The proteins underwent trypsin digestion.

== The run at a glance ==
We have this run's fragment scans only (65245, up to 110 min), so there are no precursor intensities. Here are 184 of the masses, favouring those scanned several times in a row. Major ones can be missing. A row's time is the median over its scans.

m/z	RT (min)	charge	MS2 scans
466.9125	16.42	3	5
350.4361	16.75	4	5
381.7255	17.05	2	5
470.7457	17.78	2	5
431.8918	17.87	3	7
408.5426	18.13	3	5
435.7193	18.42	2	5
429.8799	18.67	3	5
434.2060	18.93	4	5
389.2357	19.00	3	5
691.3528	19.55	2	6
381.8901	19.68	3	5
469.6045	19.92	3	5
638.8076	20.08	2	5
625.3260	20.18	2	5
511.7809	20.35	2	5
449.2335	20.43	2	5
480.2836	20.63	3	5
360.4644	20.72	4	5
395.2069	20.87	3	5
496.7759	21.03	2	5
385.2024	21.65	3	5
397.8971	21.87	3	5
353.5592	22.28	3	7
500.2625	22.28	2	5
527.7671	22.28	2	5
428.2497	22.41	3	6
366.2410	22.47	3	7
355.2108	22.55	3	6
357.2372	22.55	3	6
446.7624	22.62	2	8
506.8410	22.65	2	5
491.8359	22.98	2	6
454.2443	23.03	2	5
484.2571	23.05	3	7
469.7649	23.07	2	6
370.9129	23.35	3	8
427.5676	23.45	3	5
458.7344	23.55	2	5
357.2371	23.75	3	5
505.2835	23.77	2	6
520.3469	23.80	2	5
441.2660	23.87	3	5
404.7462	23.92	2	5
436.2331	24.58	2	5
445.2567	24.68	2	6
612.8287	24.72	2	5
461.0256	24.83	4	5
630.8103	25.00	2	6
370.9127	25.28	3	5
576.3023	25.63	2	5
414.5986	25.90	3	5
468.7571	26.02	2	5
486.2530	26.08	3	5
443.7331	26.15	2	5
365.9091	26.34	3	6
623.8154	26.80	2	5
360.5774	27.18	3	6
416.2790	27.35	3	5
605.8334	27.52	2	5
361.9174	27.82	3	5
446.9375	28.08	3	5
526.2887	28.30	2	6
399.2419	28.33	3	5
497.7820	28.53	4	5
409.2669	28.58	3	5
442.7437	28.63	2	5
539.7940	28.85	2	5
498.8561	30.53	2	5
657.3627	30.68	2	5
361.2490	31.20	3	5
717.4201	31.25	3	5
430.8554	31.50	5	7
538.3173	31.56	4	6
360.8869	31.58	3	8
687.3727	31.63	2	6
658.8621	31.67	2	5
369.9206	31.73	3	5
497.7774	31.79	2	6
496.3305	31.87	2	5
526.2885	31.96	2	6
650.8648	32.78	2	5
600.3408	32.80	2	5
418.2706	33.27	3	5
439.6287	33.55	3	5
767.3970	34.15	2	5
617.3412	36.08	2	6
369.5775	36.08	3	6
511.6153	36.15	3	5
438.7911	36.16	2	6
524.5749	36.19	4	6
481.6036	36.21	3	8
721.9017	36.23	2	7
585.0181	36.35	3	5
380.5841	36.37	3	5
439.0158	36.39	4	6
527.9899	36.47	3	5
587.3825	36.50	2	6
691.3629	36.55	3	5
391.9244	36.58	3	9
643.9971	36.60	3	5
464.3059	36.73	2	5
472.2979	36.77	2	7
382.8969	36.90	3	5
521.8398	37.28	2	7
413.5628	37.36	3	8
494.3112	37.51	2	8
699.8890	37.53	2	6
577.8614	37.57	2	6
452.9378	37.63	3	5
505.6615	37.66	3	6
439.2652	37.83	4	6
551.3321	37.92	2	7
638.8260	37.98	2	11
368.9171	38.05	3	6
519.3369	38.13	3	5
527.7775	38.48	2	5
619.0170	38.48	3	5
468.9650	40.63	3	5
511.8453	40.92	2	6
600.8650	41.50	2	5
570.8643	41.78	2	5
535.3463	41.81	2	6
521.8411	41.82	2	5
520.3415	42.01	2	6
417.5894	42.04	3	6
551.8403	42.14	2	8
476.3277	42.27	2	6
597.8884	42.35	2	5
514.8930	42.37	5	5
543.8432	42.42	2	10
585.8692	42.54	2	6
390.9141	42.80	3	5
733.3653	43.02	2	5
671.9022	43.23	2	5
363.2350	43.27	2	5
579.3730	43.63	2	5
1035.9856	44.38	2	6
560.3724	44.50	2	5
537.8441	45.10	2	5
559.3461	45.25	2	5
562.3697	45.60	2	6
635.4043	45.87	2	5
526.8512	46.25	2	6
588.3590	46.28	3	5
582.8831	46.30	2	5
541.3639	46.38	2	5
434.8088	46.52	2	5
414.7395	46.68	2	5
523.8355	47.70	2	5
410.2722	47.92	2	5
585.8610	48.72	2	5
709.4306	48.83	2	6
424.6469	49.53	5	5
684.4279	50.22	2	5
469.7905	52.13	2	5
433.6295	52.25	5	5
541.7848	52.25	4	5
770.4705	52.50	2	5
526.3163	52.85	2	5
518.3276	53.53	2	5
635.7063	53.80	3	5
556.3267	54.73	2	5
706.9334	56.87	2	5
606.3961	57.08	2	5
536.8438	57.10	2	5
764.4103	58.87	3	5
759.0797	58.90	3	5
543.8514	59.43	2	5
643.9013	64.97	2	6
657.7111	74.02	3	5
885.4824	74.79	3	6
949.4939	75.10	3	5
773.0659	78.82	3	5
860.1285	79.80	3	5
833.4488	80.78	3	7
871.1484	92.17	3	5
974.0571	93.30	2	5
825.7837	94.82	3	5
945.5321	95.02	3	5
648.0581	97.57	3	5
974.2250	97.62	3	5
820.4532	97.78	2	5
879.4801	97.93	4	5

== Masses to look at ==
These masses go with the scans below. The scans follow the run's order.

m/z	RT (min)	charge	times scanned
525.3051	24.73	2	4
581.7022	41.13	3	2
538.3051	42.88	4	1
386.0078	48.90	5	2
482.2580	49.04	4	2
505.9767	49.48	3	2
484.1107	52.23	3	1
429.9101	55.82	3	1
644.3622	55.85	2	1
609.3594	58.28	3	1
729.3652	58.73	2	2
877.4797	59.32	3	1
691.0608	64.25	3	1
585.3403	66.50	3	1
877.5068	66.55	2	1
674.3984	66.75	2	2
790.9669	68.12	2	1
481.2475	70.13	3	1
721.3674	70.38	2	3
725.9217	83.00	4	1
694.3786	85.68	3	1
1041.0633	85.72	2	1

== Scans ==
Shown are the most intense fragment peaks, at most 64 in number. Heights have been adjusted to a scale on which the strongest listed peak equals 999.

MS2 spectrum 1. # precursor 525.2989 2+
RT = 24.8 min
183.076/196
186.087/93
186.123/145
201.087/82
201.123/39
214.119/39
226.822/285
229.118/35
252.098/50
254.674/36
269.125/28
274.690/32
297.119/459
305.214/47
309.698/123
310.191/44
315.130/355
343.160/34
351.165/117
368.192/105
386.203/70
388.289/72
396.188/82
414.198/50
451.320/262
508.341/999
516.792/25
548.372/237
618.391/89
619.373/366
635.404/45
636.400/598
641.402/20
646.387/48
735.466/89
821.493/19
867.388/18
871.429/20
Identified fragments: [(451.320, "y1 +K[TMTpro]"), (508.341, "y2 +G"), (636.400, "y3 +Q"), (735.466, "y4 +V"), (201.087, "b2 +EA"), (315.130, "b3 +N"), (414.198, "b4 +V"), (618.391, "y3-H2O"), (619.373, "y3-NH3"), (183.076, "b2-H2O"), (297.119, "b3-H2O"), (396.188, "b4-H2O"), (386.203, "a4"), (186.087, "int AN"), (186.123, "int NV-CO"), (214.119, "int NV"), (305.214, "tag ion")]
Candidate: EANVQGK[TMTpro]
ID confidence: 0.99

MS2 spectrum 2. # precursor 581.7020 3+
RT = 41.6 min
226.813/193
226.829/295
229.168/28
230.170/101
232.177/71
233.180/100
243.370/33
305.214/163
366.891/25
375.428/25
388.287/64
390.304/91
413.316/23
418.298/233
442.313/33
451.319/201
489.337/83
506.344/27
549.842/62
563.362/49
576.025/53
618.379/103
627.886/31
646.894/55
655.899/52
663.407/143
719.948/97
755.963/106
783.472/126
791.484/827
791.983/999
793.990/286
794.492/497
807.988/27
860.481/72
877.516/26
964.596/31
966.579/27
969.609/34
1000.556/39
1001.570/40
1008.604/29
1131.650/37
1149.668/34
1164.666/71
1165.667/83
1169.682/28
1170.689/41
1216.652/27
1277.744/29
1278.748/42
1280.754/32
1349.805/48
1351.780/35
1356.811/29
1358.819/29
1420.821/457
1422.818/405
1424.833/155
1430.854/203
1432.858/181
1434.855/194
Identified fragments: [(451.319, "y1 +K[TMTpro]"), (442.313, "y2(2+) +K[TMTpro]"), (506.344, "y3(2+) +Q"), (563.362, "y4(2+) +N"), (627.886, "y5(2+) +E"), (663.407, "y6(2+) +A"), (418.298, "b1 +[TMTpro]-I"), (489.337, "b2 +A"), (618.379, "b3 +E"), (860.481, "b5 +NQ"), (646.894, "b6(2+) +K[TMTpro]"), (390.304, "a1"), (576.025, "precursor-NH3(3+)"), (305.214, "tag ion")]
Candidate: [TMTpro]-IAENQK[TMTpro]K[TMTpro]
ID confidence: 0.99

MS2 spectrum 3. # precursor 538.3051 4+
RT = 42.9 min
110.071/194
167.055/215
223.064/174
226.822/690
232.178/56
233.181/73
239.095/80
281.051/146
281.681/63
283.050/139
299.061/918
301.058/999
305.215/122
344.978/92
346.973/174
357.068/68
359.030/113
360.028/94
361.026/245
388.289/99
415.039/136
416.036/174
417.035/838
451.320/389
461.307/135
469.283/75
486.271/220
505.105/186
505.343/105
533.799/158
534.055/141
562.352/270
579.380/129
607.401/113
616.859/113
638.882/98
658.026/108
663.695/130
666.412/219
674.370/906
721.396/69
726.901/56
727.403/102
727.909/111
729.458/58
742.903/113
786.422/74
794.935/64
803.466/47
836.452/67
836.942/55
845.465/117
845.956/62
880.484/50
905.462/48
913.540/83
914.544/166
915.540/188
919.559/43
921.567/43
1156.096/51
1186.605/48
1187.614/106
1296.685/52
Identified fragments: none
Candidate: unknown

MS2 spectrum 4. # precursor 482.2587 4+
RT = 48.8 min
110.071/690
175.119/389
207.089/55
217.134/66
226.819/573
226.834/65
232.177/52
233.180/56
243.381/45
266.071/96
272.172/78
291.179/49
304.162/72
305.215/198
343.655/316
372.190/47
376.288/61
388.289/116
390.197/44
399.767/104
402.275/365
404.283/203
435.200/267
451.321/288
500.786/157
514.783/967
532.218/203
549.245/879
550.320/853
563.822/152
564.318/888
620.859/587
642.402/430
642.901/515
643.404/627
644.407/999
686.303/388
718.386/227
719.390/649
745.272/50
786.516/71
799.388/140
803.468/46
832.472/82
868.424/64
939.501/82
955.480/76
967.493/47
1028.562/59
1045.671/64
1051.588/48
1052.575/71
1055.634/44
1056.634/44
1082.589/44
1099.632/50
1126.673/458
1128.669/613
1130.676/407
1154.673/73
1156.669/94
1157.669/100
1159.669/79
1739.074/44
Identified fragments: [(175.119, "y1 +R"), (304.162, "y2 +E"), (435.200, "y3 +M"), (549.245, "y4 +N"), (686.303, "y5 +H"), (343.655, "y5(2+)"), (799.388, "y6 +L"), (955.480, "y8 +GV"), (1028.562, "b6"), (514.783, "b6(2+)"), (564.318, "b7(2+) +V"), (620.859, "b8(2+) +L"), (532.218, "y4-NH3"), (291.179, "b2-NH3(2+)"), (110.071, "immonium H"), (305.215, "tag ion")]
Candidate: [TMTpro]-RHPFEGVLHNMER
ID confidence: 0.99

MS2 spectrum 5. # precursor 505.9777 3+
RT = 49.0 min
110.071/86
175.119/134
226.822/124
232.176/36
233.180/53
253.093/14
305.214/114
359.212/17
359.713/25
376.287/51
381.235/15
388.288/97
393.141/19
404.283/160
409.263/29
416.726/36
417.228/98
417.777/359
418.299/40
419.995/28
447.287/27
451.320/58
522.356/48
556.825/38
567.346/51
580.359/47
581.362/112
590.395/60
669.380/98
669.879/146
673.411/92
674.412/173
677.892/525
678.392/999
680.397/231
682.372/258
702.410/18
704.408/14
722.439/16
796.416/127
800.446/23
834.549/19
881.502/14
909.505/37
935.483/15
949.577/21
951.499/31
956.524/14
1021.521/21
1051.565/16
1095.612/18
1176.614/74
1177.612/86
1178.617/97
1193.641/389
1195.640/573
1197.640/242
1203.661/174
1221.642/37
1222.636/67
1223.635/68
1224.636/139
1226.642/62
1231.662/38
Identified fragments: [(175.119, "y1 +R"), (834.549, "y4 +NLK[TMTpro]"), (417.777, "y4(2+)"), (949.577, "y5 +D"), (556.825, "y6(2+) +Y"), (404.283, "b1 +[TMTpro]-V"), (567.346, "b2 +Y"), (682.372, "b3 +D"), (796.416, "b4 +N"), (909.505, "b5 +L"), (590.395, "y2-NH3"), (409.263, "y4-NH3(2+)"), (1095.612, "y6-NH3"), (376.287, "a1"), (881.502, "a5"), (305.214, "tag ion")]
Candidate: [TMTpro]-VYDNLK[TMTpro]R
ID confidence: 0.99

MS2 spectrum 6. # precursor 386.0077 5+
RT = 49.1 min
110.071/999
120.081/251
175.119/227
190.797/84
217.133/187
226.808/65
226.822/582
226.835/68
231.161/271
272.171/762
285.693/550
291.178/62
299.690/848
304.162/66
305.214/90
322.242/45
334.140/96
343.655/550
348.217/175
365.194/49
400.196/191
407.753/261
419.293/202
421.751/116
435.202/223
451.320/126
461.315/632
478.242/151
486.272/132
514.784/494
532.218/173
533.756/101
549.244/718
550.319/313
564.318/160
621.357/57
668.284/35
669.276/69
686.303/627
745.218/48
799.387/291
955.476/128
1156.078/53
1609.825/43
The same neutral mass as scan 4, at another charge and at about the same time. Recurring here: scan 4's y1, y2, y3, y4, y5, y5(2+), y6 and y8.
Identified fragments: [(175.119, "y1 +R"), (304.162, "y2 +E"), (435.202, "y3 +M"), (549.244, "y4 +N"), (686.303, "y5 +H"), (343.655, "y5(2+)"), (799.387, "y6 +L"), (400.196, "y6(2+)"), (955.476, "y8 +GV"), (478.242, "y8(2+)"), (461.315, "b1 +[TMTpro]-R"), (231.161, "b1(2+)"), (299.690, "b2(2+) +H"), (348.217, "b3(2+) +P"), (421.751, "b4(2+) +F"), (486.272, "b5(2+) +E"), (514.784, "b6(2+) +G"), (564.318, "b7(2+) +V"), (532.218, "y4-NH3"), (669.276, "y5-NH3"), (533.756, "y9-H2O(2+)"), (291.178, "b2-NH3(2+)"), (334.140, "int FEG"), (365.194, "int LHN"), (110.071, "immonium H"), (120.081, "immonium F"), (305.214, "tag ion")]
Candidate: [TMTpro]-RHPFEGVLHNMER
ID confidence: 0.99

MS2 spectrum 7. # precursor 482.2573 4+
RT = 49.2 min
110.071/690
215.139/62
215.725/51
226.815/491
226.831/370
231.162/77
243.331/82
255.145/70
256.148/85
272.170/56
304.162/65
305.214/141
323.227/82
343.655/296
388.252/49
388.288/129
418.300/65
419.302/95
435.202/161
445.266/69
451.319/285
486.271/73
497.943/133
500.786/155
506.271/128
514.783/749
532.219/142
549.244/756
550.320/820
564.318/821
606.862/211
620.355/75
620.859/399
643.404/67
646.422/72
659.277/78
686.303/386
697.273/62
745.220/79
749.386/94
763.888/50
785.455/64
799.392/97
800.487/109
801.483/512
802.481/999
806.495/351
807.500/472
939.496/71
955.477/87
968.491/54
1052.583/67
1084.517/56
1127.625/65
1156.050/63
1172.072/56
Same neutral mass as scan 6, in a different charge state and at about the same time. The peaks in common include scan 6's b7(2+), y2, y3, y4, y5, y5(2+), y6 and y8.
Identified fragments: [(304.162, "y2 +ER"), (435.202, "y3 +M"), (549.244, "y4 +N"), (686.303, "y5 +H"), (343.655, "y5(2+)"), (799.392, "y6 +L"), (955.477, "y8 +GV"), (1084.517, "y9 +E"), (231.162, "b1(2+) +[TMTpro]-R"), (486.271, "b5(2+)"), (514.783, "b6(2+) +G"), (1127.625, "b7 +V"), (564.318, "b7(2+)"), (620.859, "b8(2+) +L"), (497.943, "b10(3+) +HN"), (532.219, "y4-NH3"), (506.271, "b6-NH3(2+)"), (110.071, "immonium H"), (305.214, "tag ion")]
Candidate: [TMTpro]-RHPFEGVLHNMER
ID confidence: 0.99

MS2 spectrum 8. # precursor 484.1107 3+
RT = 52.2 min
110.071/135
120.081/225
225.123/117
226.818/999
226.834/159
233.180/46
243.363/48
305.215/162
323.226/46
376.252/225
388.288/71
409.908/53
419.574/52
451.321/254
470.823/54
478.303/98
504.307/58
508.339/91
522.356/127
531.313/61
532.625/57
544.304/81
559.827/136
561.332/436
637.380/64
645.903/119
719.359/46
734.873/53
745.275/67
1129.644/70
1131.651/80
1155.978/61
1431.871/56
Identified fragments: none
Candidate: no reliable match

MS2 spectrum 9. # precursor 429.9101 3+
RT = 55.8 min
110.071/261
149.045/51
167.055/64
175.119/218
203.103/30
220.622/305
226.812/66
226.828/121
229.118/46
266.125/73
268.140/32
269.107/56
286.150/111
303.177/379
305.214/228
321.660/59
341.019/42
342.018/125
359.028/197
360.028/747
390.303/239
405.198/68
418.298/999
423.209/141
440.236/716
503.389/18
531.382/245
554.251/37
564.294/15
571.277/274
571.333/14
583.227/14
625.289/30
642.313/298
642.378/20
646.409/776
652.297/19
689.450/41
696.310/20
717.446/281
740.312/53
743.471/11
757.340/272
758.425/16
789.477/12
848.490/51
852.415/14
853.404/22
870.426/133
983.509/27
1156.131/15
Identified fragments: [(175.119, "y1 +R"), (303.177, "y2 +Q"), (440.236, "y3 +H"), (220.622, "y3(2+)"), (571.277, "y4 +M"), (642.313, "y5 +A"), (321.660, "y5(2+)"), (757.340, "y6 +D"), (870.426, "y7 +L"), (418.298, "b1 +[TMTpro]-L"), (531.382, "b2 +L"), (646.409, "b3 +D"), (717.446, "b4 +A"), (848.490, "b5 +M"), (286.150, "y2-NH3"), (423.209, "y3-NH3"), (554.251, "y4-NH3"), (625.289, "y5-NH3"), (740.312, "y6-NH3"), (852.415, "y7-H2O"), (853.404, "y7-NH3"), (390.303, "a1"), (503.389, "a2"), (689.450, "a4"), (229.118, "int LD"), (266.125, "int HQ"), (269.107, "int MH"), (110.071, "immonium H"), (305.214, "tag ion")]
Candidate: [TMTpro]-LLDAMHQR
ID confidence: 0.99

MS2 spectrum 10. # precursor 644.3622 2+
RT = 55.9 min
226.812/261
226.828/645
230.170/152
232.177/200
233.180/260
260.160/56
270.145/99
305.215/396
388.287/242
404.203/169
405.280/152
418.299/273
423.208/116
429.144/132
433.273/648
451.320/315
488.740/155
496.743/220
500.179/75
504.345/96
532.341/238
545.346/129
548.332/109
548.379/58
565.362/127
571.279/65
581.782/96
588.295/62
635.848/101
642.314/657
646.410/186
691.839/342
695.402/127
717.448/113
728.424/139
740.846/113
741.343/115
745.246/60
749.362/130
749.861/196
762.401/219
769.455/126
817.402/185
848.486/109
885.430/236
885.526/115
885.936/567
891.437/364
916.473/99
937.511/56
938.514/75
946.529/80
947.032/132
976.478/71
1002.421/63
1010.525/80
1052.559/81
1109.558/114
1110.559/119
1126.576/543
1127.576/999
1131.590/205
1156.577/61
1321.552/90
The same neutral mass as scan 9, in a different charge state and at about the same time. The peaks in common include scan 9's b1, b3, b4, b5, y4 and y5.
Identified fragments: [(571.279, "y4"), (642.314, "y5 +A"), (418.299, "b1 +[TMTpro]-L"), (646.410, "b3 +LD"), (717.448, "b4 +A"), (848.486, "b5 +M"), (423.208, "y3-NH3"), (635.848, "precursor-NH3(2+)"), (305.215, "tag ion")]
Candidate: [TMTpro]-LLDAMHQR
ID confidence: 0.90

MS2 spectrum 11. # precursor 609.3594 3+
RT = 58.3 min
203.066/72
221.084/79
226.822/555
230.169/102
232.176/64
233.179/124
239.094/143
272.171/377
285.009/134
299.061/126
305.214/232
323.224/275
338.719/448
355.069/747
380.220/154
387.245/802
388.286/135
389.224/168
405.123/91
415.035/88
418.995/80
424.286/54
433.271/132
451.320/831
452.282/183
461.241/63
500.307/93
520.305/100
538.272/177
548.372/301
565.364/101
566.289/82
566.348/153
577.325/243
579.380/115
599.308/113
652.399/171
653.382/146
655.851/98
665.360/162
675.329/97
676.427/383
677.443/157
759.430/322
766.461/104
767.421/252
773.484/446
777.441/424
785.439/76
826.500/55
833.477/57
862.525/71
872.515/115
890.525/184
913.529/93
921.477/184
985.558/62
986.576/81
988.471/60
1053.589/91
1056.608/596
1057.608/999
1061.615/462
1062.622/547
Identified fragments: [(451.320, "y1 +K[TMTpro]"), (579.380, "y2 +Q"), (676.427, "y3 +P"), (338.719, "y3(2+)"), (773.484, "y4 +P"), (387.245, "y4(2+)"), (433.271, "b1 +[TMTpro]-Q"), (520.305, "b2 +S"), (577.325, "b3 +G"), (777.441, "b5 +VT"), (890.525, "b6 +I"), (1053.589, "b7 +Y"), (759.430, "b5-H2O"), (872.515, "b6-H2O"), (862.525, "a6"), (305.214, "tag ion")]
Candidate: [TMTpro]-QSGVTIYPPQK[TMTpro]
ID confidence: 0.99

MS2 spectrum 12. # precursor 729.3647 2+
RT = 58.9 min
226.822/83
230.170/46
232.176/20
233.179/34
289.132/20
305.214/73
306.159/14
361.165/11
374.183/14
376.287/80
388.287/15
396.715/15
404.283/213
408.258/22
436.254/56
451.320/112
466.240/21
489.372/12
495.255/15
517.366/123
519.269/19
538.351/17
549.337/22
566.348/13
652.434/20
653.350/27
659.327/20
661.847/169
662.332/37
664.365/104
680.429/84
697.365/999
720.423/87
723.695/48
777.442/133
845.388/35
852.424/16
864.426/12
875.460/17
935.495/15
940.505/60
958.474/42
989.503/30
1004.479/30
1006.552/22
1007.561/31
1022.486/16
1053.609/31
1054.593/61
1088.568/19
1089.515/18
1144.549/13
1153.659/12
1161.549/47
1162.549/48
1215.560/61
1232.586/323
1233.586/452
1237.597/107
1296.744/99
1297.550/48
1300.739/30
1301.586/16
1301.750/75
Identified fragments: [(306.159, "y2 +MR"), (519.269, "y4 +NV"), (436.254, "b1 +[TMTpro]-M"), (549.337, "b2 +L"), (664.365, "b3 +D"), (289.132, "y2-NH3"), (659.327, "y6-CH4SO"), (845.388, "y8-CH4SO"), (958.474, "y9-CH4SO"), (875.460, "b6-CH4SO"), (989.503, "b7-CH4SO"), (1088.568, "b8-CH4SO"), (408.258, "a1"), (697.365, "precursor-CH4SO(2+)"), (305.214, "tag ion")]
Candidate: [TMTpro]-MLDAGM[Oxidation]NVMR
ID confidence: 0.90
Another precursor seems to contribute: [TMTpro]-VLYGPGDK[TMTpro]/2 at m/z 728.94, with y1 451.320, b2 517.366, y2 566.348, b3 680.429, y4 720.423, y5 777.442, y6 940.505, b7 1006.552

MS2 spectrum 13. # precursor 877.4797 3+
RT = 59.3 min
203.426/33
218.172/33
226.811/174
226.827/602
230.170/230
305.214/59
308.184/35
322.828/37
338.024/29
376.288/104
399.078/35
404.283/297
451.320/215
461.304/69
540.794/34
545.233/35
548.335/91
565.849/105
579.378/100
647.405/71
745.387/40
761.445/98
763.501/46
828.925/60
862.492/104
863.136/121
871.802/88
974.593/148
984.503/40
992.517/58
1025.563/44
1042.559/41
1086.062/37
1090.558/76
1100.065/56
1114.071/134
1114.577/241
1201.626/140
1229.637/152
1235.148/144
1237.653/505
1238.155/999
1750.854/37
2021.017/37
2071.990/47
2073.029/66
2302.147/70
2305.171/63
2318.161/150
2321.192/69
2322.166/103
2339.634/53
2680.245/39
Identified fragments: [(451.320, "y1 +K[TMTpro]"), (579.378, "y2 +Q"), (763.501, "y4 +AL"), (974.593, "y6 +PN"), (565.849, "y7(2+) +R"), (992.517, "y14(2+)"), (1114.071, "y17(2+) +GSV"), (404.283, "b1 +[TMTpro]-V"), (461.304, "b2 +G"), (548.335, "b3 +S"), (647.405, "b4 +V"), (761.445, "b5 +N"), (862.492, "b6 +T"), (1025.563, "b7 +Y"), (828.925, "b12(2+)"), (1090.558, "b17(2+)"), (376.288, "a1"), (871.802, "precursor-NH3(3+)"), (305.214, "tag ion"), (1114.577, "y17(2+) 13C")]
Candidate: [TMTpro]-VGSVNTYNMTERPNALQK[TMTpro]
ID confidence: 0.99

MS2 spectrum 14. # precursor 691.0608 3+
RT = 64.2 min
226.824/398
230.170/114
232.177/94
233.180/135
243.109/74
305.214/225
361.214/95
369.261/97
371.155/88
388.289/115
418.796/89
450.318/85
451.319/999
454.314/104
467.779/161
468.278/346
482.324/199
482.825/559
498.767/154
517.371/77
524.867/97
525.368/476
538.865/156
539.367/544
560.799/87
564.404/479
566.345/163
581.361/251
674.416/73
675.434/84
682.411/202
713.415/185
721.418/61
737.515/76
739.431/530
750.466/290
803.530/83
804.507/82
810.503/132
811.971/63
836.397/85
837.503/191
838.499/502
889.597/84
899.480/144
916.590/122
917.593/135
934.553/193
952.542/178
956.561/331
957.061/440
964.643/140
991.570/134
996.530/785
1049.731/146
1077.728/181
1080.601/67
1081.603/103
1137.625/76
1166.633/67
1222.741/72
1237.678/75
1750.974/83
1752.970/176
Identified fragments: [(451.319, "y1 +K[TMTpro]"), (564.404, "y2 +L"), (750.466, "y4 +GE"), (837.503, "y5 +S"), (934.553, "y6 +P"), (467.779, "y6(2+)"), (991.570, "y7 +G"), (468.278, "b1 +[TMTpro]-Y"), (581.361, "b2 +L"), (682.411, "b3 +T"), (739.431, "b4 +G"), (838.499, "b5 +V"), (952.542, "b6 +N"), (1080.601, "b7 +Q"), (1137.625, "b8 +G"), (675.434, "y3-H2O"), (721.418, "b4-H2O"), (810.503, "a5"), (371.155, "int PSGE"), (305.214, "tag ion")]
Candidate: [TMTpro]-YLTGVNQGPSGELK[TMTpro]
ID confidence: 0.99

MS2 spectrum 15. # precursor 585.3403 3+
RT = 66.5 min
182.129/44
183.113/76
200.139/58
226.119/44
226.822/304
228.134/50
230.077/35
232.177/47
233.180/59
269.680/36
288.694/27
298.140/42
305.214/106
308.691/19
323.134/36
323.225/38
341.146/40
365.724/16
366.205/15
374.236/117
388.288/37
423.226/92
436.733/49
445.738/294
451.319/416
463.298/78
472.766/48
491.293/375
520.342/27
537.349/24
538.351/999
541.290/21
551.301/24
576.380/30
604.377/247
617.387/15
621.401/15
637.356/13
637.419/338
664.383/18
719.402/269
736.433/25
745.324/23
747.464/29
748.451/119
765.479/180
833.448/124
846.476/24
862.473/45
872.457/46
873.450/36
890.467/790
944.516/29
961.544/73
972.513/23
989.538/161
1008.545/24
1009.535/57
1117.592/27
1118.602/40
Identified fragments: [(451.319, "y1 +K[TMTpro]"), (538.351, "y2 +S"), (269.680, "y2(2+)"), (637.419, "y3 +V"), (765.479, "y4 +Q"), (491.293, "b1 +[TMTpro]-W"), (604.377, "b2 +I"), (719.402, "b3 +D"), (833.448, "b4 +N"), (890.467, "b5 +G"), (989.538, "b6 +V"), (1117.592, "b7 +Q"), (520.342, "y2-H2O"), (747.464, "y4-H2O"), (748.451, "y4-NH3"), (374.236, "y4-H2O(2+)"), (872.457, "b5-H2O"), (972.513, "b6-NH3"), (463.298, "a1"), (576.380, "a2"), (862.473, "a5"), (961.544, "a6"), (200.139, "int VQ-CO"), (228.134, "int VQ"), (230.077, "int DN"), (305.214, "tag ion")]
Candidate: [TMTpro]-WIDNGVQVSK[TMTpro]
ID confidence: 0.99

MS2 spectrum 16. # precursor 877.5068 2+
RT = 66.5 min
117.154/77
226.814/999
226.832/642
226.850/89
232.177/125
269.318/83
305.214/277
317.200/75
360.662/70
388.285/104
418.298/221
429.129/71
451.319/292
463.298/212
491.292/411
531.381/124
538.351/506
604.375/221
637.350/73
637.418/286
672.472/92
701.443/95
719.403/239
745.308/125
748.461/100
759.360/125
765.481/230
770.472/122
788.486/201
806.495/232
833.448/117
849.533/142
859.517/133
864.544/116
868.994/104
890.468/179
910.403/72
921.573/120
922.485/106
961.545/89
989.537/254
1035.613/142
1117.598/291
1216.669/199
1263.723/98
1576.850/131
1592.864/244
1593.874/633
Same neutral mass as scan 15, at another charge and at about the same time. Shared peaks include scan 15's b4, b5, b6, b7, y1, y2, y3 and y4.
Identified fragments: [(451.319, "y1 +K[TMTpro]"), (538.351, "y2 +S"), (637.418, "y3 +V"), (765.481, "y4 +Q"), (864.544, "y5 +V"), (921.573, "y6 +G"), (1035.613, "y7 +N"), (1263.723, "y9 +ID"), (491.292, "b1 +[TMTpro]-W"), (604.375, "b2 +I"), (719.403, "b3 +D"), (833.448, "b4 +N"), (890.468, "b5 +G"), (989.537, "b6 +V"), (1117.598, "b7 +Q"), (1216.669, "b8 +V"), (748.461, "y4-NH3"), (463.298, "a1"), (961.545, "a6"), (868.994, "precursor-NH3(2+)"), (305.214, "tag ion")]
Candidate: [TMTpro]-WIDNGVQVSK[TMTpro]
ID confidence: 0.99

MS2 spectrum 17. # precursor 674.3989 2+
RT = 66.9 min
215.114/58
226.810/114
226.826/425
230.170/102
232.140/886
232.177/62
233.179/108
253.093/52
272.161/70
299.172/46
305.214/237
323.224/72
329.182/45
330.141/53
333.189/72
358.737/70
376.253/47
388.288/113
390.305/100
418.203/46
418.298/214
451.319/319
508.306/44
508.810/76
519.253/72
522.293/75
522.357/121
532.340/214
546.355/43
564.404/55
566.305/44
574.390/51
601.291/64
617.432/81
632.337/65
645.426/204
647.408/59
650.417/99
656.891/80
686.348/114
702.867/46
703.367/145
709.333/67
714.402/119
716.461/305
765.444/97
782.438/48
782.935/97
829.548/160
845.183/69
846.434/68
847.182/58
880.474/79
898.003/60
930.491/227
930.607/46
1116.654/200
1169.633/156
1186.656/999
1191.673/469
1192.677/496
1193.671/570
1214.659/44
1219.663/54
Identified fragments: [(232.140, "y2 +GR"), (418.203, "y4 +AD"), (519.253, "y5 +T"), (632.337, "y6 +L"), (703.367, "y7 +A"), (930.491, "y9 +NI"), (418.298, "b1 +[TMTpro]-L"), (532.340, "b2 +N"), (645.426, "b3 +I"), (716.461, "b4 +A"), (829.548, "b5 +L"), (930.607, "b6 +T"), (1116.654, "b8 +AD"), (215.114, "y2-NH3"), (330.141, "y3-NH3"), (686.348, "y7-NH3"), (390.305, "a1"), (617.432, "a3"), (299.172, "int NIA"), (305.214, "tag ion")]
Candidate: [TMTpro]-LNIALTADGR
ID confidence: 0.99

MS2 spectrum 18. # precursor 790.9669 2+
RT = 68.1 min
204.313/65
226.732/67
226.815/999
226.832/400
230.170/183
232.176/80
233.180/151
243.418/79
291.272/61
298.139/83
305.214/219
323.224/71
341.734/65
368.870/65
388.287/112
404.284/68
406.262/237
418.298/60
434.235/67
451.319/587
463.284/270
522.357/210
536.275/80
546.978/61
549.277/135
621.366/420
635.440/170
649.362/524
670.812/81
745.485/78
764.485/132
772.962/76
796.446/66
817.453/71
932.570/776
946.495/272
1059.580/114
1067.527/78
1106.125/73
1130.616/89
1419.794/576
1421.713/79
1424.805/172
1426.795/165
Identified fragments: [(451.319, "y1 +K[TMTpro]"), (522.357, "y2 +A"), (635.440, "y3 +I"), (764.485, "y4 +E"), (932.570, "y6 +PA"), (406.262, "b1 +[TMTpro]-T"), (463.284, "b2 +G"), (649.362, "b3 +W"), (817.453, "b5 +PA"), (946.495, "b6 +E"), (1059.580, "b7 +I"), (1130.616, "b8 +A"), (621.366, "a3"), (298.139, "int PAE"), (305.214, "tag ion")]
Candidate: [TMTpro]-TGWPAEIAK[TMTpro]
ID confidence: 0.99

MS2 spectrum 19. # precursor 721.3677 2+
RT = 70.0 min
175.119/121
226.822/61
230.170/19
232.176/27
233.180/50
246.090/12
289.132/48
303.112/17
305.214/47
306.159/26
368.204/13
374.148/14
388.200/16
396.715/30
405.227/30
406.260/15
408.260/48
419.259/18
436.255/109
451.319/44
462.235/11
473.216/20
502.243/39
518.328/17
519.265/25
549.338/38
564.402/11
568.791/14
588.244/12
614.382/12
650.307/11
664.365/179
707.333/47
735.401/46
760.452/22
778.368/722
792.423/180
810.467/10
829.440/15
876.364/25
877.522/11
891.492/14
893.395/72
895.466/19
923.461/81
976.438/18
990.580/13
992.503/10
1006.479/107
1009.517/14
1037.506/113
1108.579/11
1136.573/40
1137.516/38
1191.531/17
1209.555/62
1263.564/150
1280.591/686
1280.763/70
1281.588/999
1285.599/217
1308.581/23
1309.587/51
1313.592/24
Compared with scan 12, this peptide measures about 15.99 Da lighter. Shared peaks include that scan's b1, b2, b3, y2 and y4.
Identified fragments: [(175.119, "y1 +R"), (306.159, "y2 +M"), (405.227, "y3 +V"), (519.265, "y4 +N"), (650.307, "y5 +M"), (707.333, "y6 +G"), (778.368, "y7 +A"), (893.395, "y8 +D"), (1006.479, "y9 +L"), (436.255, "b1 +[TMTpro]-M"), (549.338, "b2 +L"), (664.365, "b3 +D"), (735.401, "b4 +A"), (792.423, "b5 +G"), (923.461, "b6 +M"), (1037.506, "b7 +N"), (1136.573, "b8 +V"), (289.132, "y2-NH3"), (388.200, "y3-NH3"), (502.243, "y4-NH3"), (876.364, "y8-NH3"), (408.260, "a1"), (895.466, "a6"), (1009.517, "a7"), (1108.579, "a8"), (246.090, "int MN"), (303.112, "int GMN"), (374.148, "int AGMN"), (305.214, "tag ion")]
Candidate: [TMTpro]-MLDAGMNVMR
ID confidence: 0.99

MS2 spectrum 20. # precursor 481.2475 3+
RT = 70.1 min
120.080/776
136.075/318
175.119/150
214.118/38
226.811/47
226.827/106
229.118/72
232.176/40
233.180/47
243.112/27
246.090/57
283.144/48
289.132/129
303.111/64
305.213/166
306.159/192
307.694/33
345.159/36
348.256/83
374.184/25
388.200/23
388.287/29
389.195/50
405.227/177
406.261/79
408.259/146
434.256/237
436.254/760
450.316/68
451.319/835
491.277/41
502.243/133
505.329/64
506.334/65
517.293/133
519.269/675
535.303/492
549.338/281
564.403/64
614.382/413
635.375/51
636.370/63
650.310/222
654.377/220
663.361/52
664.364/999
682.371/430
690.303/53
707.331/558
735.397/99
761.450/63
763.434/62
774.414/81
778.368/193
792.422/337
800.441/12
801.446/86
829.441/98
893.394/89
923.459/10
The same neutral mass as scan 19, at another charge and at about the same time. The peaks in common include scan 19's y1, y2, y3, y4, y5, y6, y7 and y8.
Identified fragments: [(175.119, "y1 +R"), (306.159, "y2 +M"), (405.227, "y3 +V"), (519.269, "y4 +N"), (650.310, "y5 +M"), (707.331, "y6 +G"), (778.368, "y7 +A"), (893.394, "y8 +D"), (436.254, "b1 +[TMTpro]-M"), (549.338, "b2 +L"), (664.364, "b3 +D"), (735.397, "b4 +A"), (792.422, "b5 +G"), (923.459, "b6 +M"), (289.132, "y2-NH3"), (388.200, "y3-NH3"), (502.243, "y4-NH3"), (690.303, "y6-NH3"), (774.414, "b5-H2O"), (408.259, "a1"), (636.370, "a3"), (214.118, "int NV"), (229.118, "int LD"), (246.090, "int MN"), (303.111, "int GMN"), (345.159, "int MNV"), (305.213, "tag ion")]
Candidate: [TMTpro]-MLDAGMNVMR
ID confidence: 0.99

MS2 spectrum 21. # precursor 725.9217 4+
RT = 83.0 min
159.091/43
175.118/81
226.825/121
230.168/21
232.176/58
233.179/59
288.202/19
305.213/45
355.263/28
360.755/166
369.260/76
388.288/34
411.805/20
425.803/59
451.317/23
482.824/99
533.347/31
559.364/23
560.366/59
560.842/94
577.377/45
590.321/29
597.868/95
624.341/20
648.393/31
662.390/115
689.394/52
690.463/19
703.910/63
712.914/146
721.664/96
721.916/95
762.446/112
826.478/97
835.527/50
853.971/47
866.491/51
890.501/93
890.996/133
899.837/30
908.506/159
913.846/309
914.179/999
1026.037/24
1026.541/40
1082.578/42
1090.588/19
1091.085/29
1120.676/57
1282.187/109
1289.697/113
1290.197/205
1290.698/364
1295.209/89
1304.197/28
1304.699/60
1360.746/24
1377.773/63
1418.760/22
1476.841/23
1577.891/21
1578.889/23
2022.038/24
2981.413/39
Identified fragments: [(175.118, "y1 +R"), (288.202, "y2 +I"), (360.755, "y3(2+) +K[TMTpro]"), (835.527, "y4 +D"), (1120.676, "y6 +WV"), (560.842, "y6(2+)"), (1377.773, "y8 +QE"), (689.394, "y8(2+)"), (1476.841, "y9 +V"), (1577.891, "y10 +T"), (853.971, "y11(2+) +E"), (1026.037, "y14(2+) +NTE"), (1082.578, "y15(2+) +L"), (369.260, "b1(2+) +[TMTpro]-K[TMTpro]"), (425.803, "b2(2+) +L"), (482.824, "b3(2+) +N"), (533.347, "b4(2+) +T"), (597.868, "b5(2+) +E"), (662.390, "b6(2+) +E"), (712.914, "b7(2+) +T"), (762.446, "b8(2+) +V"), (826.478, "b9(2+) +Q"), (890.996, "b10(2+) +E"), (1091.085, "b13(2+) +WVD"), (1360.746, "y8-NH3"), (703.910, "b7-H2O(2+)"), (721.664, "precursor-NH3(4+)"), (159.091, "immonium W"), (305.213, "tag ion"), (721.916, "precursor-NH3(4+) 13C"), (1026.541, "y14(2+) 13C"), (1578.889, "y10 13C")]
Candidate: [TMTpro]-K[TMTpro]LNTEETVQEWVDK[TMTpro]IR
ID confidence: 0.99

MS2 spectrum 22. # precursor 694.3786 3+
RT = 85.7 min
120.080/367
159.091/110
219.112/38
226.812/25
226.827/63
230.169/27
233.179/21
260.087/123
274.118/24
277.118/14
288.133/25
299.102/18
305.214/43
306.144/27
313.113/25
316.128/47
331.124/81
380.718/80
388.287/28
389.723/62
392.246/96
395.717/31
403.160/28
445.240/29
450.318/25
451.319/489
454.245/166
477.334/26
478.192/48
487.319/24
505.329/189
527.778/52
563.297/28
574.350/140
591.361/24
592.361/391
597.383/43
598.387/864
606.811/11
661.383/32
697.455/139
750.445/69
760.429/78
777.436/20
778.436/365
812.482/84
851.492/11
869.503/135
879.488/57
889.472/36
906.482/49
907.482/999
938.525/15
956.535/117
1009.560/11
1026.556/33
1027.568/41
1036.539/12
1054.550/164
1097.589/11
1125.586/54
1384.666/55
Identified fragments: [(451.319, "y1 +K[TMTpro]"), (598.387, "y2 +F"), (697.455, "y3 +V"), (812.482, "y4 +D"), (869.503, "y5 +G"), (956.535, "y6 +S"), (1027.568, "y7 +A"), (392.246, "b1 +[TMTpro]-S"), (505.329, "b2 +I"), (592.361, "b3 +S"), (778.436, "b4 +W"), (907.482, "b5 +E"), (1054.550, "b6 +F"), (1125.586, "b7 +A"), (1384.666, "b10 +SGD"), (851.492, "y5-H2O"), (938.525, "y6-H2O"), (1009.560, "y7-H2O"), (487.319, "b2-H2O"), (574.350, "b3-H2O"), (760.429, "b4-H2O"), (889.472, "b5-H2O"), (1036.539, "b6-H2O"), (477.334, "a2"), (750.445, "a4"), (879.488, "a5"), (1026.556, "a6"), (1097.589, "a7"), (219.112, "int FA"), (260.087, "int SGD"), (274.118, "int SW"), (277.118, "int EF"), (288.133, "int WE-CO"), (306.144, "int FAS"), (316.128, "int WE"), (331.124, "int ASGD"), (403.160, "int SWE"), (120.080, "immonium F"), (159.091, "immonium W"), (305.214, "tag ion")]
Candidate: [TMTpro]-SISWEFASGDVFK[TMTpro]
ID confidence: 0.99

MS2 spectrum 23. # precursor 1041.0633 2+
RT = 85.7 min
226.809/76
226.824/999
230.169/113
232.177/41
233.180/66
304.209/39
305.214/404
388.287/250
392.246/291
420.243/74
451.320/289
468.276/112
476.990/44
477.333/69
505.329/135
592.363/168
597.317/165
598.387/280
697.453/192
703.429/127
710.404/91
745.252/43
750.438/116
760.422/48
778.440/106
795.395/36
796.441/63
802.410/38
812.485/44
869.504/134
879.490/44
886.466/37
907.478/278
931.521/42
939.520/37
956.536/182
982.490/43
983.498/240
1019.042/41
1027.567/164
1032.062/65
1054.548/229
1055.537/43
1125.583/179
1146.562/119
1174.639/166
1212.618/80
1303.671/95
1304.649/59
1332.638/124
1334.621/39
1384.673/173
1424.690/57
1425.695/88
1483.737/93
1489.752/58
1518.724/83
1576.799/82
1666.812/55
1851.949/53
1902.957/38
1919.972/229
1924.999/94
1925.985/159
Same neutral mass as scan 22, at another charge and at about the same time. Shared peaks include that scan's b10, y1, y2, y3, y4, y5, y6 and y7.
Identified fragments: [(451.320, "y1 +K[TMTpro]"), (598.387, "y2 +F"), (697.453, "y3 +V"), (812.485, "y4 +D"), (869.504, "y5 +G"), (956.536, "y6 +S"), (1027.567, "y7 +A"), (1174.639, "y8 +F"), (1303.671, "y9 +E"), (1489.752, "y10 +W"), (1576.799, "y11 +S"), (392.246, "b1 +[TMTpro]-S"), (505.329, "b2 +I"), (592.363, "b3 +S"), (778.440, "b4 +W"), (907.478, "b5 +E"), (1054.548, "b6 +F"), (1125.583, "b7 +A"), (1212.618, "b8 +S"), (1384.673, "b10 +GD"), (1483.737, "b11 +V"), (939.520, "y6-NH3"), (760.422, "b4-H2O"), (477.333, "a2"), (879.490, "a5"), (1032.062, "precursor-H2O(2+)"), (305.214, "tag ion")]
Candidate: [TMTpro]-SISWEFASGDVFK[TMTpro]
ID confidence: 0.99

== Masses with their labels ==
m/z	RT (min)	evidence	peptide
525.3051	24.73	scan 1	EANVQGK[TMTpro]
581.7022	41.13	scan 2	[TMTpro]-IAENQK[TMTpro]K[TMTpro]
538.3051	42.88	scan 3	unknown
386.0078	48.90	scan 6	[TMTpro]-RHPFEGVLHNMER
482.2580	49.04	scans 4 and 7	[TMTpro]-RHPFEGVLHNMER
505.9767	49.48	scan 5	[TMTpro]-VYDNLK[TMTpro]R
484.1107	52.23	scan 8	unknown
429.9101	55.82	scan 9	[TMTpro]-LLDAMHQR
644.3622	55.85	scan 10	[TMTpro]-LLDAMHQR
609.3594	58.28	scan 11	[TMTpro]-QSGVTIYPPQK[TMTpro]
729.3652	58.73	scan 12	[TMTpro]-MLDAGM[Oxidation]NVMR
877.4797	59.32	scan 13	[TMTpro]-VGSVNTYNMTERPNALQK[TMTpro]
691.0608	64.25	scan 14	[TMTpro]-YLTGVNQGPSGELK[TMTpro]
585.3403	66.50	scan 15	[TMTpro]-WIDNGVQVSK[TMTpro]
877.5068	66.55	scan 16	[TMTpro]-WIDNGVQVSK[TMTpro]
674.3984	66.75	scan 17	[TMTpro]-LNIALTADGR
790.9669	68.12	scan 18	[TMTpro]-TGWPAEIAK[TMTpro]
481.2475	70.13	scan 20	[TMTpro]-MLDAGMNVMR
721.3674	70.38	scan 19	[TMTpro]-MLDAGMNVMR
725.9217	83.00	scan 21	[TMTpro]-K[TMTpro]LNTEETVQEWVDK[TMTpro]IR
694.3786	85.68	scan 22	[TMTpro]-SISWEFASGDVFK[TMTpro]
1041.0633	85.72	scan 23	[TMTpro]-SISWEFASGDVFK[TMTpro]